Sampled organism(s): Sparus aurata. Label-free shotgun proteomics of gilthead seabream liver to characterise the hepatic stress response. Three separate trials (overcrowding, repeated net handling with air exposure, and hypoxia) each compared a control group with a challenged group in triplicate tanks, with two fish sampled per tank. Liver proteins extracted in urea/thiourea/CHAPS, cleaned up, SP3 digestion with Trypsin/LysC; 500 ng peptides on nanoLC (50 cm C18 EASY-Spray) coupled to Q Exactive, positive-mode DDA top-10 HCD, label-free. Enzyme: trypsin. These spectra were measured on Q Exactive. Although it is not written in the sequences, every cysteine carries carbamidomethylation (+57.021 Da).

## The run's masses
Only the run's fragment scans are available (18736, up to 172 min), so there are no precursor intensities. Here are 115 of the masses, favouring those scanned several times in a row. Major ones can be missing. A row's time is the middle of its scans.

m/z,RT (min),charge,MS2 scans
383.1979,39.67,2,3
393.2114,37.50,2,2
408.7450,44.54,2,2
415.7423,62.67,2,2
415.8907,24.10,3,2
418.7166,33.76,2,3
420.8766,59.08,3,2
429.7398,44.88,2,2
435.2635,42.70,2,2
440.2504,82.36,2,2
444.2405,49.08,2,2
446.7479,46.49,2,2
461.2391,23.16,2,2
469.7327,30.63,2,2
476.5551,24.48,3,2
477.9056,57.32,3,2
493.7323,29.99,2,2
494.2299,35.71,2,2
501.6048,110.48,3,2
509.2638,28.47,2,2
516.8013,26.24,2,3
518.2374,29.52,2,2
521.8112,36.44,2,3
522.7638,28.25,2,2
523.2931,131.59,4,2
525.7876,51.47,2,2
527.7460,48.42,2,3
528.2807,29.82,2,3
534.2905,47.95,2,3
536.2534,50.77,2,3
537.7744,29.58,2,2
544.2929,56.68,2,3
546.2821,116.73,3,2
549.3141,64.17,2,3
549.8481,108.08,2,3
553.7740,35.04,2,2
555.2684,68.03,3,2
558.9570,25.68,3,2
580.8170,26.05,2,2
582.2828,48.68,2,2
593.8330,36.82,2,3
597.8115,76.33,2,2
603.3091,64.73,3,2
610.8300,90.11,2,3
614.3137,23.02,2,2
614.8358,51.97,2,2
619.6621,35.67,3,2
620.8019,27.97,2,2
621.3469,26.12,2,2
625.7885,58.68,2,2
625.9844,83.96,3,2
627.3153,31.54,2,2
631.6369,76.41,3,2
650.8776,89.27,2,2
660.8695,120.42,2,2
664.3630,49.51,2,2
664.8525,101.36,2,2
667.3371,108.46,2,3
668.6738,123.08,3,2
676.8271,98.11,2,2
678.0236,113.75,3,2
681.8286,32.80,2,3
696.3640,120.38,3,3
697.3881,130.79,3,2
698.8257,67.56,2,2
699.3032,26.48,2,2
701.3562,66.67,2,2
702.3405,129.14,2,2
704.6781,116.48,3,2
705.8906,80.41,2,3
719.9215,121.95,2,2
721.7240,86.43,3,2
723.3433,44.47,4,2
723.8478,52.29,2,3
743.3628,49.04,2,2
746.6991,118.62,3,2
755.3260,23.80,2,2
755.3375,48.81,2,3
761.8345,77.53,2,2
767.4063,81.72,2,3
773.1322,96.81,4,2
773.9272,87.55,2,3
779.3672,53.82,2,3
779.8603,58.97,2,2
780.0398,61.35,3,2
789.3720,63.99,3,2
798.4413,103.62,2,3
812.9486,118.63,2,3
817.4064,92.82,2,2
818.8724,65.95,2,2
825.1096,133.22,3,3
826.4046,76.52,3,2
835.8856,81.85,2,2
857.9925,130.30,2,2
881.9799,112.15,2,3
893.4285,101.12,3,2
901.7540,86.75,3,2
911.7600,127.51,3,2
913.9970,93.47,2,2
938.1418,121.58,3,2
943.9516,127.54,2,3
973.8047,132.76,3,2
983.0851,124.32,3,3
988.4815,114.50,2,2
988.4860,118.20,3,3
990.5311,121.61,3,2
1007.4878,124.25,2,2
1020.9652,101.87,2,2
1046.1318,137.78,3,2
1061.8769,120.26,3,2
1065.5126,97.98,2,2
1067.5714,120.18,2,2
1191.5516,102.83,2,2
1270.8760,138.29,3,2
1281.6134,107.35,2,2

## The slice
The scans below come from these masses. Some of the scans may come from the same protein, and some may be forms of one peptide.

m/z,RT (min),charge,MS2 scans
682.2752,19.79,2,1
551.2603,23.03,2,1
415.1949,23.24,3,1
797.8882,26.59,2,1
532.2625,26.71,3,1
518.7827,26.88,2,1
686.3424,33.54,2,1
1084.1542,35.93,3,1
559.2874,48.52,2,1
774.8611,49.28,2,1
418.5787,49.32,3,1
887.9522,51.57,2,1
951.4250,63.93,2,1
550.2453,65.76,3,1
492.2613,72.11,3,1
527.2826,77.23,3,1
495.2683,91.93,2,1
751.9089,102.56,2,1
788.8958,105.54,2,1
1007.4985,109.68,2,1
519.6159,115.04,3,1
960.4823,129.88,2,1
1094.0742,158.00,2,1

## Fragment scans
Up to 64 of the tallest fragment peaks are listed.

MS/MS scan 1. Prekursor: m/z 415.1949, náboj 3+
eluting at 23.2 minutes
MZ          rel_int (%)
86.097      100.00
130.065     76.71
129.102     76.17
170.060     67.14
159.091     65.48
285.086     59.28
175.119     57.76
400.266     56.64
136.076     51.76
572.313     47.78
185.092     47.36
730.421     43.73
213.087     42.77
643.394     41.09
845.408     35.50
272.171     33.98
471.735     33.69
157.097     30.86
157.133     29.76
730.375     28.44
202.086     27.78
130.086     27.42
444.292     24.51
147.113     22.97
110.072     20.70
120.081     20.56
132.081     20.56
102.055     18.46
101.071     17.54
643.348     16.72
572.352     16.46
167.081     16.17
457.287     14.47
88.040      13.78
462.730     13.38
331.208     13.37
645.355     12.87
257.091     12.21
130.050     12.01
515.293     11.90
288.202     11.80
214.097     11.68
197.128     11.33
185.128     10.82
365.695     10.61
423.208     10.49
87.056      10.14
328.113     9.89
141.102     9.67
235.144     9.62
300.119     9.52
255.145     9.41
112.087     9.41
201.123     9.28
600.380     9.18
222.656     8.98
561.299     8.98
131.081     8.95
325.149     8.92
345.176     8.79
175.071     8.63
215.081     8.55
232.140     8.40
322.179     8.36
Interpreted peaks:
m/z 175.119: y1 +R
m/z 272.171: y2 +P
m/z 400.266: y3 +K
m/z 515.293: y4 +D
m/z 572.313: y5 +G
m/z 643.348: y6 +A
m/z 322.179: y6++
m/z 365.695: y7++ +S
m/z 845.408: y8 +D
m/z 423.208: y8++
m/z 471.735: y9++ +P
m/z 255.145: y2-NH3
m/z 462.730: y9-H2O++
m/z 300.119: internal PDS
m/z 328.113: internal DPD
m/z 88.040: Imm-D
m/z 112.087: Imm-R-NH3
m/z 159.091: Imm-W
Top hit: WDPDSAGDKPR - high, 99%
Protein: Succinate dehydrogenase [ubiquinone] iron-sulfur subunit, mitochondrial (SDHB, A0A671VKF0)

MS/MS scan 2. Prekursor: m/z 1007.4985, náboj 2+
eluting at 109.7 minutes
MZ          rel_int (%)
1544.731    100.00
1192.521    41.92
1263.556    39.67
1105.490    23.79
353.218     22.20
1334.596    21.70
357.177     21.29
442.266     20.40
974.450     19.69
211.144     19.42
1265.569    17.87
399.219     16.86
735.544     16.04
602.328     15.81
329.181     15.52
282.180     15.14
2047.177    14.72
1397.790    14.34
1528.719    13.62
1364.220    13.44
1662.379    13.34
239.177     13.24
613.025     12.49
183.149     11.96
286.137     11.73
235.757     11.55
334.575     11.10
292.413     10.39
Interpreted peaks:
m/z 602.328: y5
m/z 974.450: y8 +QED
m/z 1105.490: y9 +M
m/z 1192.521: y10 +S
m/z 1263.556: y11 +A
m/z 1334.596: y12 +A
m/z 1544.731: y14 +PL
m/z 357.177: b4
m/z 329.181: a4
m/z 183.149: internal LP-CO
m/z 211.144: internal LP
m/z 282.180: internal PLA
m/z 286.137: internal DGL
m/z 353.218: internal PLAA
Top hit: LADGLPLAASMQEDEQLGR - fairly high, 90%
Protein: SEC22 homolog B, vesicle trafficking protein b (SEC22B, A0A671X4S9)

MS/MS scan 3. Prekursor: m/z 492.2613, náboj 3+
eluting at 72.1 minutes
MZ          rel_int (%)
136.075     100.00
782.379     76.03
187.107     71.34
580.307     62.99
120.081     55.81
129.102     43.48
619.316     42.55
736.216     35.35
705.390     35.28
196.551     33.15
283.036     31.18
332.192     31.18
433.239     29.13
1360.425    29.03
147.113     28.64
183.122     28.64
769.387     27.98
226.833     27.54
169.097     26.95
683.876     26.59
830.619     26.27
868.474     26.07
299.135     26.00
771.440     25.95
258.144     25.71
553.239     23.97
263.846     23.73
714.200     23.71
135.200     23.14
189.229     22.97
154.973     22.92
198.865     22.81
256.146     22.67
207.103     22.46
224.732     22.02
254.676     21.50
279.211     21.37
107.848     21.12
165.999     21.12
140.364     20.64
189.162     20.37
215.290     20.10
Interpreted peaks:
m/z 147.113: y1 +K
m/z 332.192: y3 +GQ
m/z 433.239: y4 +T
m/z 580.307: y5 +F
m/z 619.316: b5
m/z 782.379: b6 +Y
m/z 129.102: y1-H2O
m/z 258.144: y2-NH3
m/z 120.081: Imm-F
m/z 136.075: Imm-Y
Top hit: AIRDYYLFTGQK - high, 99%
Protein: Deoxyribose-phosphate aldolase (DERA, A0A671TPJ9)

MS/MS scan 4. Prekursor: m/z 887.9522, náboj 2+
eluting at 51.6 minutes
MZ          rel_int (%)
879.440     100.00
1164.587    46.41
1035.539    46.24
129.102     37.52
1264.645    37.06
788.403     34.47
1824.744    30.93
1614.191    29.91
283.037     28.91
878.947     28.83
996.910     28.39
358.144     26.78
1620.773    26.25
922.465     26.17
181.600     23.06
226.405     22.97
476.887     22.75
Interpreted peaks:
m/z 922.465: y8
m/z 1035.539: y9 +L
m/z 1164.587: y10 +E
m/z 788.403: y15++
m/z 129.102: y1-H2O
m/z 878.947: prec-H2O++
m/z 879.440: prec-NH3++
Top hit: QAGPASVELKDDAAFQK - fairly high, 90%
Protein: Protein disulfide-isomerase (PDIA3, A0A671XUZ4)

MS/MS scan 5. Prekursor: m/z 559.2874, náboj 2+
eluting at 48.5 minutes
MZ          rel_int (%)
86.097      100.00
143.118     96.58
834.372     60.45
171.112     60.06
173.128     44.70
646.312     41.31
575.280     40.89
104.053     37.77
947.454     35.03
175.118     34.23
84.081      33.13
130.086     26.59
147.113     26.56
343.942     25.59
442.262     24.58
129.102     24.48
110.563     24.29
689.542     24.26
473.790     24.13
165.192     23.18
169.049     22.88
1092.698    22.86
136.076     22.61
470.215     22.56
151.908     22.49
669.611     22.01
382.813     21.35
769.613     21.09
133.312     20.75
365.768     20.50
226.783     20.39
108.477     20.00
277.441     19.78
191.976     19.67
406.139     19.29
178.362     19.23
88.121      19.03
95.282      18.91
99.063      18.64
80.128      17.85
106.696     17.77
Interpreted peaks:
m/z 175.118: y1 +R
m/z 575.280: y5
m/z 646.312: y6 +A
m/z 834.372: y8 +GM
m/z 947.454: y9 +L
m/z 171.112: b2 +AV
m/z 143.118: a2
m/z 86.097: Imm-L/I
m/z 104.053: Imm-M
Top hit: AVLGMAAEAER - high, 99%
Protein: Glycerate kinase (GLYCTK, A0A671W8V3)

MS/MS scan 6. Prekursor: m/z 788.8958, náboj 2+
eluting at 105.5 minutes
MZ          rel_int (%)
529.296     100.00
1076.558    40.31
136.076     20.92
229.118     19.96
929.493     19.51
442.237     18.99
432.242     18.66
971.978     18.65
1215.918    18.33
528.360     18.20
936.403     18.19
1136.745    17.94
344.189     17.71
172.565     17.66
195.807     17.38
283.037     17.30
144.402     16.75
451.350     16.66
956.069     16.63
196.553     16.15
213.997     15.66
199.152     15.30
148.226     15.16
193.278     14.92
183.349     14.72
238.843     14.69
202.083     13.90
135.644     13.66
Interpreted peaks:
m/z 432.242: y4
m/z 529.296: y5 +P
m/z 929.493: y9
m/z 1076.558: y10 +F
m/z 229.118: b2 +VE
Top hit: VENSAFTALDPLGDK - fairly high, 90%
Protein: DAB adaptor protein 2 (DAB2, A0A671XHX1)

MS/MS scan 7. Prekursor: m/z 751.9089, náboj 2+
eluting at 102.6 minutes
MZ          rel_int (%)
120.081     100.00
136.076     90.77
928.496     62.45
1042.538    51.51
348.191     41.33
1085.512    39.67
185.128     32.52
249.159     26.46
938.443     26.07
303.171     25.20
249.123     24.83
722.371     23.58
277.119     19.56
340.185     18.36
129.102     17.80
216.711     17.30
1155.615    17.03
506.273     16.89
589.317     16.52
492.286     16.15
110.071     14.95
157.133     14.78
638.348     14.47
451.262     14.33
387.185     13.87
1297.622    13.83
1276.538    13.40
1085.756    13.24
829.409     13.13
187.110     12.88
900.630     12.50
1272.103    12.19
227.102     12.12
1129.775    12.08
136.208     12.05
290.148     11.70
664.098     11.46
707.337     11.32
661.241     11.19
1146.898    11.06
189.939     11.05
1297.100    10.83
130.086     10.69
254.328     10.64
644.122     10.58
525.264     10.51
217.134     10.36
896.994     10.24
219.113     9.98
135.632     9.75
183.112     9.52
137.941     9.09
Interpreted peaks:
m/z 589.317: y5
m/z 928.496: y8 +PEL
m/z 1042.538: y9 +N
m/z 1155.615: y10 +I
m/z 185.128: b2 +IA
m/z 348.191: b3 +Y
m/z 129.102: y1-H2O
m/z 130.086: y1-NH3
m/z 387.185: y3-H2O
m/z 157.133: a2
m/z 340.185: internal PEL
m/z 136.076: Imm-Y
Top hit: IAYINPELALEEK - fairly high, 90%
Protein: Stress-induced-phosphoprotein 1 (STIP1, A0A671U2K8)
Probable second peptide in the scan: AAFEFSETETMLK, 2+, precursor 752.35. Ions: b3 290.148, y4 492.286, y6 722.371, y8 938.443, y9 1085.512

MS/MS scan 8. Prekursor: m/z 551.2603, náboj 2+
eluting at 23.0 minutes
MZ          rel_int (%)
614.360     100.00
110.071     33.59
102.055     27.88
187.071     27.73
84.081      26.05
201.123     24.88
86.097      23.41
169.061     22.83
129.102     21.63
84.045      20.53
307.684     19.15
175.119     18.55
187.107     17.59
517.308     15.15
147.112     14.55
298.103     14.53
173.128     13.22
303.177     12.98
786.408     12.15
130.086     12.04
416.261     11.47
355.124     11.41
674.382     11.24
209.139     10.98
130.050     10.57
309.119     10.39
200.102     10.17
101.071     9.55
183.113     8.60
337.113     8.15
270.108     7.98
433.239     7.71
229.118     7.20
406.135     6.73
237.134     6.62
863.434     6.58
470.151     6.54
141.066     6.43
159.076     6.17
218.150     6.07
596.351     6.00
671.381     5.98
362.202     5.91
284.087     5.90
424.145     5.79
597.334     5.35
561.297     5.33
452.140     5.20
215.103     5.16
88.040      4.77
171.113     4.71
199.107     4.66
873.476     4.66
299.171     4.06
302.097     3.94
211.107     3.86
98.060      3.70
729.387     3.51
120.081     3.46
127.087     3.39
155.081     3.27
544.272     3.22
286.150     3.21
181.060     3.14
Interpreted peaks:
m/z 175.119: y1 +R
m/z 303.177: y2 +Q
m/z 416.261: y3 +L
m/z 517.308: y4 +T
m/z 614.360: y5 +P
m/z 307.684: y5++
m/z 729.387: y6 +D
m/z 786.408: y7 +G
m/z 187.071: b2 +EG
m/z 286.150: y2-NH3
m/z 596.351: y5-H2O
m/z 597.334: y5-NH3
m/z 299.171: y5-NH3++
m/z 169.061: b2-H2O
m/z 298.103: b3-H2O
m/z 355.124: b4-H2O
m/z 470.151: b5-H2O
m/z 102.055: a1
m/z 159.076: a2
m/z 171.113: internal PT-CO
m/z 199.107: internal PT
m/z 270.108: internal GDP
m/z 284.087: internal EGD-H2O
m/z 302.097: internal EGD
m/z 84.045: Imm-E-H2O
m/z 86.097: Imm-L/I
m/z 88.040: Imm-D
m/z 101.071: Imm-Q
Top hit: EGEGDPTLQR - high, 99%
Protein: Microtubule-associated protein RP/EB family member 1 (MAPRE1, A0A671Z0T7)

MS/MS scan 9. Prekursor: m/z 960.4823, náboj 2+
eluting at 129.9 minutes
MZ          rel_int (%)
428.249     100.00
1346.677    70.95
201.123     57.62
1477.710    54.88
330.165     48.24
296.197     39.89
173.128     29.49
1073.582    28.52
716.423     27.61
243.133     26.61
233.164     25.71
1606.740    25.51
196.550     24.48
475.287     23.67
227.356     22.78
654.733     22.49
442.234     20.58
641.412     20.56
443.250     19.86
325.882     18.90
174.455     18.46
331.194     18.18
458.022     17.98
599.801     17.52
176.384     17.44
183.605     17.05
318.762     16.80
Interpreted peaks:
m/z 475.287: y4
m/z 716.423: y6 +QL
m/z 1073.582: y9 +LED
m/z 1346.677: y12 +N[+0.9840]GT
m/z 1477.710: y13 +M
m/z 201.123: b2 +IS
m/z 443.250: b4 +IE
m/z 296.197: b3-H2O
m/z 173.128: a2
m/z 243.133: internal IE
m/z 330.165: internal SIE
Top hit: ISIEMN[+0.9840]GTLEDQLTNLK - fairly high, 85%
Protein: Actinin alpha 4 (ACTN4, A0A671WKF9)

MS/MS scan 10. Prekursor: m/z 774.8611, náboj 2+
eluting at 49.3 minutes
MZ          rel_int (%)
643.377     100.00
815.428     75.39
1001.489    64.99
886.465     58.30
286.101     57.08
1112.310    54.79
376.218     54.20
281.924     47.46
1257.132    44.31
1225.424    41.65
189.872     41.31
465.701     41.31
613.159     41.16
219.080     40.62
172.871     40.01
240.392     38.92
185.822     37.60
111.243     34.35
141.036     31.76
Interpreted peaks:
m/z 376.218: y4
m/z 643.377: y7 +PAV
m/z 815.428: y9 +GD
m/z 886.465: y10 +A
m/z 1001.489: y11 +D
m/z 219.080: b2 +MS
Top hit: MSESLDAGDPAVTGAK - fairly high, 90%
Protein: Ras-related protein Rab-3 (RAB3A, A0A671V882)

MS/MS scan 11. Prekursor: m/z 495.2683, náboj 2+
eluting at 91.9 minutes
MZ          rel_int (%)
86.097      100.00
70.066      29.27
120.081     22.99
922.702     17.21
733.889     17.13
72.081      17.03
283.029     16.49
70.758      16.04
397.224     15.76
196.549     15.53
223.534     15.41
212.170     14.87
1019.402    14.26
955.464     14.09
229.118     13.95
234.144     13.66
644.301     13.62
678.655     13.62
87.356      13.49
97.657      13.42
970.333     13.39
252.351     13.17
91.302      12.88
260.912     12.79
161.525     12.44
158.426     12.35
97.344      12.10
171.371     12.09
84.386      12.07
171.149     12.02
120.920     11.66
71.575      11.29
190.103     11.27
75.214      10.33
Interpreted peaks:
m/z 234.144: y2 +SK
m/z 229.118: b2 +LD
m/z 72.081: Imm-V
m/z 86.097: Imm-L/I
Top hit: LDLEWVSK - fairly high, 90%
Protein: Deoxyribose-phosphate aldolase (DERA, A0A671TPJ9)

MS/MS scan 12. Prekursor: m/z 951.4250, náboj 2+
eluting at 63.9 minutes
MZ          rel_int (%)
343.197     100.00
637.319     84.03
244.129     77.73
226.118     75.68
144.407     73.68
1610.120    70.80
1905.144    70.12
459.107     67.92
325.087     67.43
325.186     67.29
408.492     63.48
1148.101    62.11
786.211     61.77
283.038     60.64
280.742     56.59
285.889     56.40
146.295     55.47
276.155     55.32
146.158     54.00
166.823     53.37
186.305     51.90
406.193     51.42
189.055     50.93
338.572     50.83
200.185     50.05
Interpreted peaks:
m/z 276.155: y2 +EK
m/z 637.319: y5 +TLM[+15.9949]
m/z 244.129: b2 +DK
m/z 343.197: b3 +V
m/z 226.118: b2-H2O
m/z 325.186: b3-H2O
Top hit: DKVDEFSGSNADTLM[+15.9949]EK - fairly high, 90%
Protein: Thioredoxin (txnb, A0A671UH17)

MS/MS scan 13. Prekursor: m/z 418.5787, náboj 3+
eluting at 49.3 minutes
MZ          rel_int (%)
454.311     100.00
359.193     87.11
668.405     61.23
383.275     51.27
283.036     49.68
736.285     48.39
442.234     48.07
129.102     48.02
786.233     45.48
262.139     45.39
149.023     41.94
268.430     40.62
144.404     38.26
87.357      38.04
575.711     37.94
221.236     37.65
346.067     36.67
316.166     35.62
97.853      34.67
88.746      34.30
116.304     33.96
Interpreted peaks:
m/z 262.139: y2 +DK
m/z 359.193: y3 +P
m/z 383.275: b3 +RII
m/z 454.311: b4 +A
m/z 668.405: b6 +VD
m/z 129.102: y1-H2O
Top hit: RIIAVDINPDK - high, 99%
Protein: Alcohol dehydrogenase 1-like (LOC115566408, A0A671WYC0)

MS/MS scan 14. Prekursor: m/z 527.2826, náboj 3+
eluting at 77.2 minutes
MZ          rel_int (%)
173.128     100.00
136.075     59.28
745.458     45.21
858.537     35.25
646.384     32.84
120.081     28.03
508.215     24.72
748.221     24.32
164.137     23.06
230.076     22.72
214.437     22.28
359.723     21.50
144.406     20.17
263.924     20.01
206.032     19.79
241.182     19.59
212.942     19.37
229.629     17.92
Interpreted peaks:
m/z 646.384: y5
m/z 745.458: y6 +V
m/z 858.537: y7 +L
m/z 173.128: a2
m/z 230.076: internal DN
m/z 136.075: Imm-Y
Top hit: SLYDNELVTEIKR - fairly high, 90%
Protein: dipeptidase E (si:dkey-69o16.5, A0A671V2F8)

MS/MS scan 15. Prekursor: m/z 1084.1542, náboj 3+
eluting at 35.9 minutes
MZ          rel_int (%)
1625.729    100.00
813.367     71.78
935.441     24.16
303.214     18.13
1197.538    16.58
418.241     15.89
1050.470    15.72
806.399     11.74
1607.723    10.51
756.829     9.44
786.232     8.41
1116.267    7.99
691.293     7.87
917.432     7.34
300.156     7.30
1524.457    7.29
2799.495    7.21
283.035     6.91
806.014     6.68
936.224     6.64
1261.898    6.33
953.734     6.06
Interpreted peaks:
m/z 935.441: y7
m/z 1050.470: y8 +D
m/z 1197.538: b9
m/z 917.432: y7-H2O
m/z 1625.729: prec++
Top hit: SYLHQFYEECTASIWERDEDFQIQR - very low, 25%

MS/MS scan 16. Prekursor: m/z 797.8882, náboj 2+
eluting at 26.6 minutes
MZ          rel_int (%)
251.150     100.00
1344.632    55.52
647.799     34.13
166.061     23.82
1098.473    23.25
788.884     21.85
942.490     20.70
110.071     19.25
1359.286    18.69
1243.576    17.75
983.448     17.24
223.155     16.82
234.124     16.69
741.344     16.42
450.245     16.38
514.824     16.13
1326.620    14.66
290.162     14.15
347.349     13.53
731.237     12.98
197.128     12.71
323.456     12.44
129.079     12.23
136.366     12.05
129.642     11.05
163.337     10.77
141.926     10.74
Interpreted peaks:
m/z 450.245: y3 +QFR
m/z 942.490: y7
m/z 1243.576: y10 +EGD
m/z 1344.632: y11 +T
m/z 741.344: y12++ +H
m/z 251.150: b2 +LH
m/z 1326.620: y11-H2O
m/z 223.155: a2
m/z 788.884: prec-H2O++
m/z 110.071: Imm-H
Top hit: LHTEGDNQLHQFR - fairly high, 90%
Protein: malate synthase (ugl, A0A671VCU3)

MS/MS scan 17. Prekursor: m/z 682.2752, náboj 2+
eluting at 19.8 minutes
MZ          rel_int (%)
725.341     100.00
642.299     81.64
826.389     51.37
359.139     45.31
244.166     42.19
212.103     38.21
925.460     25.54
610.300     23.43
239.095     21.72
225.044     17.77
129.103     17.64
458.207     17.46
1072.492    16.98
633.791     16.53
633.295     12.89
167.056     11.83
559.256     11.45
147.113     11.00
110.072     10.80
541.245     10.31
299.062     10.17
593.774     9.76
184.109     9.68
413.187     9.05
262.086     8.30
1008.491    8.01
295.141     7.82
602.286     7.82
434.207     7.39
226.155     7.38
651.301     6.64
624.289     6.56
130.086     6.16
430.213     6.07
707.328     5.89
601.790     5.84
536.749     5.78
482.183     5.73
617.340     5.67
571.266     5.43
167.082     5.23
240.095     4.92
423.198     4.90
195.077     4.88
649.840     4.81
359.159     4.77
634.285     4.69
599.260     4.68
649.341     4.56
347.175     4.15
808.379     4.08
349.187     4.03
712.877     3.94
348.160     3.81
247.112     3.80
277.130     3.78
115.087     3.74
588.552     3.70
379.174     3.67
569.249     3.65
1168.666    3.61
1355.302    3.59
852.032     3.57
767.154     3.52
Interpreted peaks: no assignments
Top hit: no reliable match

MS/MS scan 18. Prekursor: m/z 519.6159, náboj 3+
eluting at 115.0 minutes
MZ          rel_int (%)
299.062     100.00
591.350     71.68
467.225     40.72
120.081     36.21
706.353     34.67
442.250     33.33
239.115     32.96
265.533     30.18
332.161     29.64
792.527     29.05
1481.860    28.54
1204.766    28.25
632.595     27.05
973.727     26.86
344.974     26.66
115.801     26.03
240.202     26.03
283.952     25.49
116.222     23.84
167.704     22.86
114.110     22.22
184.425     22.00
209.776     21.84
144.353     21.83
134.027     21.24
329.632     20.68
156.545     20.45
Interpreted peaks:
m/z 591.350: y5
m/z 239.115: b2 +TH
m/z 467.225: b4 +LD
m/z 706.353: b7-H2O
m/z 332.161: internal PSF
m/z 120.081: Imm-F
Top hit: THLDLSGELPSFLK - low, 60%
Protein: malate synthase (ugl, A0A671VCU3), if the peptide is right

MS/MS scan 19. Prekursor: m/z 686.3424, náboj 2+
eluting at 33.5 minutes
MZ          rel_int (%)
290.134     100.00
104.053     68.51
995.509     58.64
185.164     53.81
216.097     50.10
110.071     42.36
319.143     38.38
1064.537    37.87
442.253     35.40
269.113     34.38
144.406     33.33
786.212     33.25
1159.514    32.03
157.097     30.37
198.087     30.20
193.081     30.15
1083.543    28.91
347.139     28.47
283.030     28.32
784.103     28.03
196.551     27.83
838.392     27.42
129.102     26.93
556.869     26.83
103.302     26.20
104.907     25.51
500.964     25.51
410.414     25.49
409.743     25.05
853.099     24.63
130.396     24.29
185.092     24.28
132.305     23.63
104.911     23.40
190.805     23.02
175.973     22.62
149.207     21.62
Interpreted peaks:
m/z 193.081: y2 +SS
m/z 290.134: y3 +P
m/z 1159.514: y11
m/z 995.509: b9
m/z 1064.537: b10-H2O
m/z 185.164: a2
Top hit: LVPREDVADSPSS - fairly high, 90%
Protein: unspecific monooxygenase (LOC115585601, A0A671VU17)

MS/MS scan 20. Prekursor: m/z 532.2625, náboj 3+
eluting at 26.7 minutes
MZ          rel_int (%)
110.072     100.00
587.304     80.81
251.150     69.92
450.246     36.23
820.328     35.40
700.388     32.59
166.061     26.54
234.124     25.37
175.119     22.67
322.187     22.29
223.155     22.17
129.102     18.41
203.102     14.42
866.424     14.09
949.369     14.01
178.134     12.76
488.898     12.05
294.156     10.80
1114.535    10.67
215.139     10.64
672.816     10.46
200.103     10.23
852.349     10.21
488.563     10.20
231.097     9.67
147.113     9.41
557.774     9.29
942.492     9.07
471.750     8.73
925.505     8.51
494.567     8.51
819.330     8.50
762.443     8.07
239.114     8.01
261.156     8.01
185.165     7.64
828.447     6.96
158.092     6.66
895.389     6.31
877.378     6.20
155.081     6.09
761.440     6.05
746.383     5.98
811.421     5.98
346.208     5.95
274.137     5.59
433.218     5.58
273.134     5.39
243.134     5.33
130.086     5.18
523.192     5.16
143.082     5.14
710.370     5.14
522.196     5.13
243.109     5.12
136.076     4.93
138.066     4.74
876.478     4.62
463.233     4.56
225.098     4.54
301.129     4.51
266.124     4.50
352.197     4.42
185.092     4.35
Same neutral mass as scan 16, at another charge and at about the same time. The peaks in common include that scan's b2, y3 and y7.
Interpreted peaks:
m/z 175.119: y1 +R
m/z 322.187: y2 +F
m/z 450.246: y3 +Q
m/z 587.304: y4 +H
m/z 294.156: y4++
m/z 700.388: y5 +L
m/z 828.447: y6 +Q
m/z 942.492: y7 +N
m/z 471.750: y7++
m/z 1114.535: y9 +GD
m/z 557.774: y9++
m/z 672.816: y11++ +TE
m/z 494.567: y12+++ +H
m/z 251.150: b2 +LH
m/z 352.197: b3 +T
m/z 895.389: b8
m/z 158.092: y1-NH3
m/z 433.218: y3-NH3
m/z 811.421: y6-NH3
m/z 463.233: b4-H2O
m/z 877.378: b8-H2O
m/z 223.155: a2
m/z 203.102: internal TE-CO
m/z 231.097: internal TE
m/z 239.114: internal HT
m/z 243.109: internal NQ
m/z 266.124: internal HQ
m/z 110.072: Imm-H
Top hit: LHTEGDNQLHQFR - high, 99%
Protein: malate synthase (ugl, A0A671VCU3)

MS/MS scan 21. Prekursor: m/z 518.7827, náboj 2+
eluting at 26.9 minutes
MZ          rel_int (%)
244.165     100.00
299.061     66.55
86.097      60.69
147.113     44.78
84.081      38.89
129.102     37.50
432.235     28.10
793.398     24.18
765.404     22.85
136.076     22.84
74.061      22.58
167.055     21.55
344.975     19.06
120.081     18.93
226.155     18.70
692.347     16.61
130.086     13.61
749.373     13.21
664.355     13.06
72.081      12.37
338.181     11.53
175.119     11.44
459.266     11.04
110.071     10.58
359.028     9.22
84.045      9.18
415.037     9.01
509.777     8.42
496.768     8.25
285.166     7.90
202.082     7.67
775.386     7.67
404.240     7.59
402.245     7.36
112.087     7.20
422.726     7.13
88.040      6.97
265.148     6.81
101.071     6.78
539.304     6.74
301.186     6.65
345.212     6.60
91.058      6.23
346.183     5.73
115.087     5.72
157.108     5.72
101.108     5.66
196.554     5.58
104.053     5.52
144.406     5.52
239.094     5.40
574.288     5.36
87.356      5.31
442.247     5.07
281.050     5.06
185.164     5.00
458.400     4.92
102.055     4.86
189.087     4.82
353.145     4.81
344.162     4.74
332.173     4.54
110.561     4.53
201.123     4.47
Interpreted peaks:
m/z 147.113: y1 +K
m/z 244.165: y2 +P
m/z 345.212: y3 +T
m/z 285.166: b2 +RQ
m/z 432.235: b3 +F
m/z 265.148: b4++ +P
m/z 692.347: b5 +Y
m/z 793.398: b6 +T
m/z 129.102: y1-H2O
m/z 130.086: y1-NH3
m/z 226.155: y2-H2O
m/z 775.386: b6-H2O
m/z 404.240: a3
m/z 664.355: a5
m/z 765.404: a6
m/z 509.777: prec-H2O++
m/z 74.061: Imm-T
m/z 84.045: Imm-Q-NH3
m/z 84.081: Imm-K-NH3
m/z 101.071: Imm-Q
m/z 101.108: Imm-K
m/z 112.087: Imm-R-NH3
m/z 120.081: Imm-F
m/z 136.076: Imm-Y
Top hit: RQFPYTPK - high, 99%
Protein: 2-iminobutanoate/2-iminopropanoate deaminase (RIDA, A0A671U0Y2)

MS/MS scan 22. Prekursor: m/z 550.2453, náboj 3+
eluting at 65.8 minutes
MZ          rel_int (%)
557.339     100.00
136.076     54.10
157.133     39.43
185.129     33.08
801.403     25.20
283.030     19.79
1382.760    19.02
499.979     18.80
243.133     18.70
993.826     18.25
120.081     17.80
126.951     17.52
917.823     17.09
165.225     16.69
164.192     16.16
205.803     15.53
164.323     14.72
Interpreted peaks:
m/z 243.133: b2 +LE
Top hit: LEQEEQQEEEETK - very low, 30%
Protein: Formin-like 2b (LOC115576608, A0A671YW43), if the peptide is right

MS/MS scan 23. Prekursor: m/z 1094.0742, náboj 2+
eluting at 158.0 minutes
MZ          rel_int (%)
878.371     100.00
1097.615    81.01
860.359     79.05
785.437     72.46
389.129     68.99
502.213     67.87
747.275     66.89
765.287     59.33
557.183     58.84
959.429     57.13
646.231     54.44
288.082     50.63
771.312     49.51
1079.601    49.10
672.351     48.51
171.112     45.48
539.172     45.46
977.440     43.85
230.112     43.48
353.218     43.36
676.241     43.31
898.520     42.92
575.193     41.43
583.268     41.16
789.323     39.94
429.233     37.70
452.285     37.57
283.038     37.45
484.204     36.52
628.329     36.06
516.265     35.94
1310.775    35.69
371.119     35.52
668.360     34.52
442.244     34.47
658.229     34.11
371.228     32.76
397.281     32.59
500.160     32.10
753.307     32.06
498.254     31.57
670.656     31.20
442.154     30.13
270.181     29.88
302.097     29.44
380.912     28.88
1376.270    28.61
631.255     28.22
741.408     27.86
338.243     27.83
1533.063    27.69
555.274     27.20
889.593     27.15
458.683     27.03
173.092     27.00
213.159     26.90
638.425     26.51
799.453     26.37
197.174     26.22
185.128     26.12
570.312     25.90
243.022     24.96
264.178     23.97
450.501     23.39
Interpreted peaks:
m/z 765.287: y8
m/z 878.371: y9 +L
m/z 977.440: y10 +V
m/z 171.112: b2 +GI
m/z 270.181: b3 +V
m/z 672.351: b7
m/z 785.437: b8 +I
m/z 898.520: b9 +L
m/z 1097.615: b11 +QA
m/z 173.092: y2-H2O
m/z 230.112: y3-H2O
m/z 646.231: y7-H2O
m/z 747.275: y8-H2O
m/z 860.359: y9-H2O
m/z 959.429: y10-H2O
m/z 452.285: b5-H2O
m/z 1079.601: b11-H2O
m/z 288.082: internal DGD
m/z 302.097: internal GDE
m/z 389.129: internal TDGD
m/z 397.281: internal ALVL
m/z 429.233: internal LSDI
Top hit: GIVSLSDILQALVLTDGDEGTA - fairly high, 90%
Protein: 5'-AMP-activated protein kinase subunit gamma-1 (PRKAG1, A0A671TH56)

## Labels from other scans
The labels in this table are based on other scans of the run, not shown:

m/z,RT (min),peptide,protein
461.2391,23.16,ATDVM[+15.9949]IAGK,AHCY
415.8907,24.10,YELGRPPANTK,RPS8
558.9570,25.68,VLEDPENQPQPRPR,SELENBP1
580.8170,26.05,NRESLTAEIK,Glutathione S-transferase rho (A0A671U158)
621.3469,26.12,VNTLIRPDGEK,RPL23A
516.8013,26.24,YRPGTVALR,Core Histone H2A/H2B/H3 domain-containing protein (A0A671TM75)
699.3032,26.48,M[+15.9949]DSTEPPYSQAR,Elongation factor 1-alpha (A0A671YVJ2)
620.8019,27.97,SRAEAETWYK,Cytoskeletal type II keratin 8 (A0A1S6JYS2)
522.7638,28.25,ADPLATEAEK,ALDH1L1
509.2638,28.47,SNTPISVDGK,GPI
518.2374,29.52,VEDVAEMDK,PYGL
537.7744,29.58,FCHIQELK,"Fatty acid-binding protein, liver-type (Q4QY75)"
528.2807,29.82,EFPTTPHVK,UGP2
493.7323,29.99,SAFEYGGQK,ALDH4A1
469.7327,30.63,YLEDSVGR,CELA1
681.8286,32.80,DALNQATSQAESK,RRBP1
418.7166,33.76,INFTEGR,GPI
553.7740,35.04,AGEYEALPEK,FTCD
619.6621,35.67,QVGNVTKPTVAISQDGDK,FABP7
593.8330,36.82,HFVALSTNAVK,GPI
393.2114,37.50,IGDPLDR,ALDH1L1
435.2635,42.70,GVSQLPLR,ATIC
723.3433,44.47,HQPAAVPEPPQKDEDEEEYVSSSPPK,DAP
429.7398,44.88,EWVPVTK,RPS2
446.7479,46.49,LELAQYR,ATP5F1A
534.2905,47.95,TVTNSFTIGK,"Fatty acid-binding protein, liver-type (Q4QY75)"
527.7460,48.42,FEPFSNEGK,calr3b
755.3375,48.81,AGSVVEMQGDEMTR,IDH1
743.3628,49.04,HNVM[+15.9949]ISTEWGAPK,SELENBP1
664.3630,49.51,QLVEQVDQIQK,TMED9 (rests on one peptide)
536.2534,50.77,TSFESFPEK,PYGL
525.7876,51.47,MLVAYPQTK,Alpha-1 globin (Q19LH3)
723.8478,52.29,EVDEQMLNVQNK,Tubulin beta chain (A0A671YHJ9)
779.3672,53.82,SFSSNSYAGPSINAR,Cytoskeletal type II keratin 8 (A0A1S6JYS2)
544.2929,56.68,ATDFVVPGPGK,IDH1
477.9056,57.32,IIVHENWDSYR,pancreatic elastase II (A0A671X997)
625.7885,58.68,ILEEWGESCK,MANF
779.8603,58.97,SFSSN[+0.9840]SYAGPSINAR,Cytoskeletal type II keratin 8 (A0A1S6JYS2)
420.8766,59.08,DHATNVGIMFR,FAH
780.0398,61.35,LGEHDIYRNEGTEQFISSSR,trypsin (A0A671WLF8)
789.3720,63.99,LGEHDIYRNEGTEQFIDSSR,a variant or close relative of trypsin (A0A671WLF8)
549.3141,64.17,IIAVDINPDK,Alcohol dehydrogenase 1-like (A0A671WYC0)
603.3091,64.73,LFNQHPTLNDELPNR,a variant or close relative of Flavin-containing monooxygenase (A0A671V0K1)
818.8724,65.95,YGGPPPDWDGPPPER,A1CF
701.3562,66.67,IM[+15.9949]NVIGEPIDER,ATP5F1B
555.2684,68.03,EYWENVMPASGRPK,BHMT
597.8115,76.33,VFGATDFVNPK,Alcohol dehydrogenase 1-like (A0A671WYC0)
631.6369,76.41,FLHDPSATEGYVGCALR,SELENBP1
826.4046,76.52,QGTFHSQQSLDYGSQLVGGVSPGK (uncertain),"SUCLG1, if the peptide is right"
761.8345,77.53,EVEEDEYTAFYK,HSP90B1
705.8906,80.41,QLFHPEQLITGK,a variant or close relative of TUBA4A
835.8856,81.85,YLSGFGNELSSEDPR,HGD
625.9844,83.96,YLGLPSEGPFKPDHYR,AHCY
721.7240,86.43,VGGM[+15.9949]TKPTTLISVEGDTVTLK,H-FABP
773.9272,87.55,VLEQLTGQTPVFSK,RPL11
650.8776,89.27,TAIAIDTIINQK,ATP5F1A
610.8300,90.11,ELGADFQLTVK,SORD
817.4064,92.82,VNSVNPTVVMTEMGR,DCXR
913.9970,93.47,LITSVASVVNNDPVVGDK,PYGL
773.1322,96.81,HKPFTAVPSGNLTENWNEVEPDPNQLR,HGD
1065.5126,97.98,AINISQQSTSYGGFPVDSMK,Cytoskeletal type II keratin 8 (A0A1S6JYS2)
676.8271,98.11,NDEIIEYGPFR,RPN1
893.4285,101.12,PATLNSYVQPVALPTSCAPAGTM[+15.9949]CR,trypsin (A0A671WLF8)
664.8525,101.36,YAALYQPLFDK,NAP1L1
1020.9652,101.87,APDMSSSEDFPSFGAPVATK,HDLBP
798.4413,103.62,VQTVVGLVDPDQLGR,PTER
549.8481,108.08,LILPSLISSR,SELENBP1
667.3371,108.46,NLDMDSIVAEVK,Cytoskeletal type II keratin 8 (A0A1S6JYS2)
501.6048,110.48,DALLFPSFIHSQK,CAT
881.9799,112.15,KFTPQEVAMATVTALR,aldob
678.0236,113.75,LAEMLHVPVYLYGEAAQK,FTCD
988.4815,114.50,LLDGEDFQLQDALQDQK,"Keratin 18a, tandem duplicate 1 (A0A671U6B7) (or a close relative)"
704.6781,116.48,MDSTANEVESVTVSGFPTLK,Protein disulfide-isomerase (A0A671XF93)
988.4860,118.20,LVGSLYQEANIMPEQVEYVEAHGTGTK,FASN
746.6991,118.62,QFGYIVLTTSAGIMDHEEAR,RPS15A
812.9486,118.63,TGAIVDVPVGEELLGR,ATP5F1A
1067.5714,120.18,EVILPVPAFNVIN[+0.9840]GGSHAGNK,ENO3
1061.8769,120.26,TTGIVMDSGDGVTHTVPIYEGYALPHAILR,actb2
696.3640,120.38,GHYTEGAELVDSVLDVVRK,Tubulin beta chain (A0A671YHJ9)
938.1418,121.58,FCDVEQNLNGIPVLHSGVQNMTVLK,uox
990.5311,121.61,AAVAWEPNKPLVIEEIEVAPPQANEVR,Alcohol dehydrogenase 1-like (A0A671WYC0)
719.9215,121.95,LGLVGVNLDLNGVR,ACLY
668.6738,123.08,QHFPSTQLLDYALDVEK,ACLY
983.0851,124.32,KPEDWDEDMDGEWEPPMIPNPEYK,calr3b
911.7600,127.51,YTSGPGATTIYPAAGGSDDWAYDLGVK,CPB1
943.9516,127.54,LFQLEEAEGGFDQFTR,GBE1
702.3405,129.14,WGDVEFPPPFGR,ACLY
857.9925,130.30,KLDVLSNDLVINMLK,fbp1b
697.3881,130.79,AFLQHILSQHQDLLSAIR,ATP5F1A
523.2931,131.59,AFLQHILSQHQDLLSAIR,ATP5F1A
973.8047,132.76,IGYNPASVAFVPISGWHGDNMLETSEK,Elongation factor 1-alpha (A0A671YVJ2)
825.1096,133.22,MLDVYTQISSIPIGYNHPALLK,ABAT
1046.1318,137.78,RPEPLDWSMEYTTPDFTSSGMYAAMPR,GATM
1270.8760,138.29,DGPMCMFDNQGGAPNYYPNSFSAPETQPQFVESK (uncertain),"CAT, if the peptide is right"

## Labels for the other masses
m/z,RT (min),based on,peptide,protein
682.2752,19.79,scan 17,unassigned,-
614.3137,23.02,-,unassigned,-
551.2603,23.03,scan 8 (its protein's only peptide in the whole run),EGEGDPTLQR,MAPRE1 (rests on one peptide)
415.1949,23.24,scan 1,WDPDSAGDKPR,SDHB
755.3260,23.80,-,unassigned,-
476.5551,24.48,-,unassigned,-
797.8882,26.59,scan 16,LHTEGDNQLHQFR,ugl
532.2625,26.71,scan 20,LHTEGDNQLHQFR,ugl
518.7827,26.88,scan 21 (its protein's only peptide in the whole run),RQFPYTPK,RIDA (rests on one peptide)
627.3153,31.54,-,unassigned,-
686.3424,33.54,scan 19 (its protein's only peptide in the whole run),LVPREDVADSPSS,unspecific monooxygenase (A0A671VU17) (rests on one peptide)
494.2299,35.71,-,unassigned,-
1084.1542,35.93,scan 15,SYLHQFYEECTASIWERDEDFQIQR (only a guess),-
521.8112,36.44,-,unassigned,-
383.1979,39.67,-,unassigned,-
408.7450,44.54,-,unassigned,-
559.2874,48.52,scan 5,AVLGMAAEAER,GLYCTK
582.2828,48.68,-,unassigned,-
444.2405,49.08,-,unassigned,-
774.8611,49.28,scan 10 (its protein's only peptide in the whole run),MSESLDAGDPAVTGAK,RAB3A (rests on one peptide)
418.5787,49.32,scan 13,RIIAVDINPDK,Alcohol dehydrogenase 1-like (A0A671WYC0)
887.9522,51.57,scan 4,QAGPASVELKDDAAFQK,PDIA3
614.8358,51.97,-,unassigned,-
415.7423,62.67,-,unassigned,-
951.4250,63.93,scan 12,DKVDEFSGSNADTLM[+15.9949]EK,txnb
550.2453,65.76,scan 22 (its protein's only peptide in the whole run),LEQEEQQEEEETK (only a guess),"Formin-like 2b (A0A671YW43), if the peptide is right (rests on one peptide)"
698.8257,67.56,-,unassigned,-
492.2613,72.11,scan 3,AIRDYYLFTGQK,DERA
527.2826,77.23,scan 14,SLYDNELVTEIKR,si:dkey-69o16.5
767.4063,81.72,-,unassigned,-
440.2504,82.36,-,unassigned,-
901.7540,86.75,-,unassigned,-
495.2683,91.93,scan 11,LDLEWVSK,DERA
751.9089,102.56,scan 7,IAYINPELALEEK,STIP1
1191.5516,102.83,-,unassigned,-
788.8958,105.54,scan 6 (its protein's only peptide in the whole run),VENSAFTALDPLGDK,DAB2 (rests on one peptide)
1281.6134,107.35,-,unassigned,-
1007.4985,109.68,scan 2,LADGLPLAASMQEDEQLGR,SEC22B
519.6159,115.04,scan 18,THLDLSGELPSFLK (uncertain),"ugl, if the peptide is right"
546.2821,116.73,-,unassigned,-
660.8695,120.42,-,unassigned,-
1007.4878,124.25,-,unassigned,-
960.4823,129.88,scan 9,ISIEMN[+0.9840]GTLEDQLTNLK,ACTN4
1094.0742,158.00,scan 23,GIVSLSDILQALVLTDGDEGTA,PRKAG1

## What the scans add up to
- Scans 3 and 11: 2 peptides of Deoxyribose-phosphate aldolase (DERA, A0A671TPJ9). These scans cover residues 10-17 and 239-250 of its 334 residues.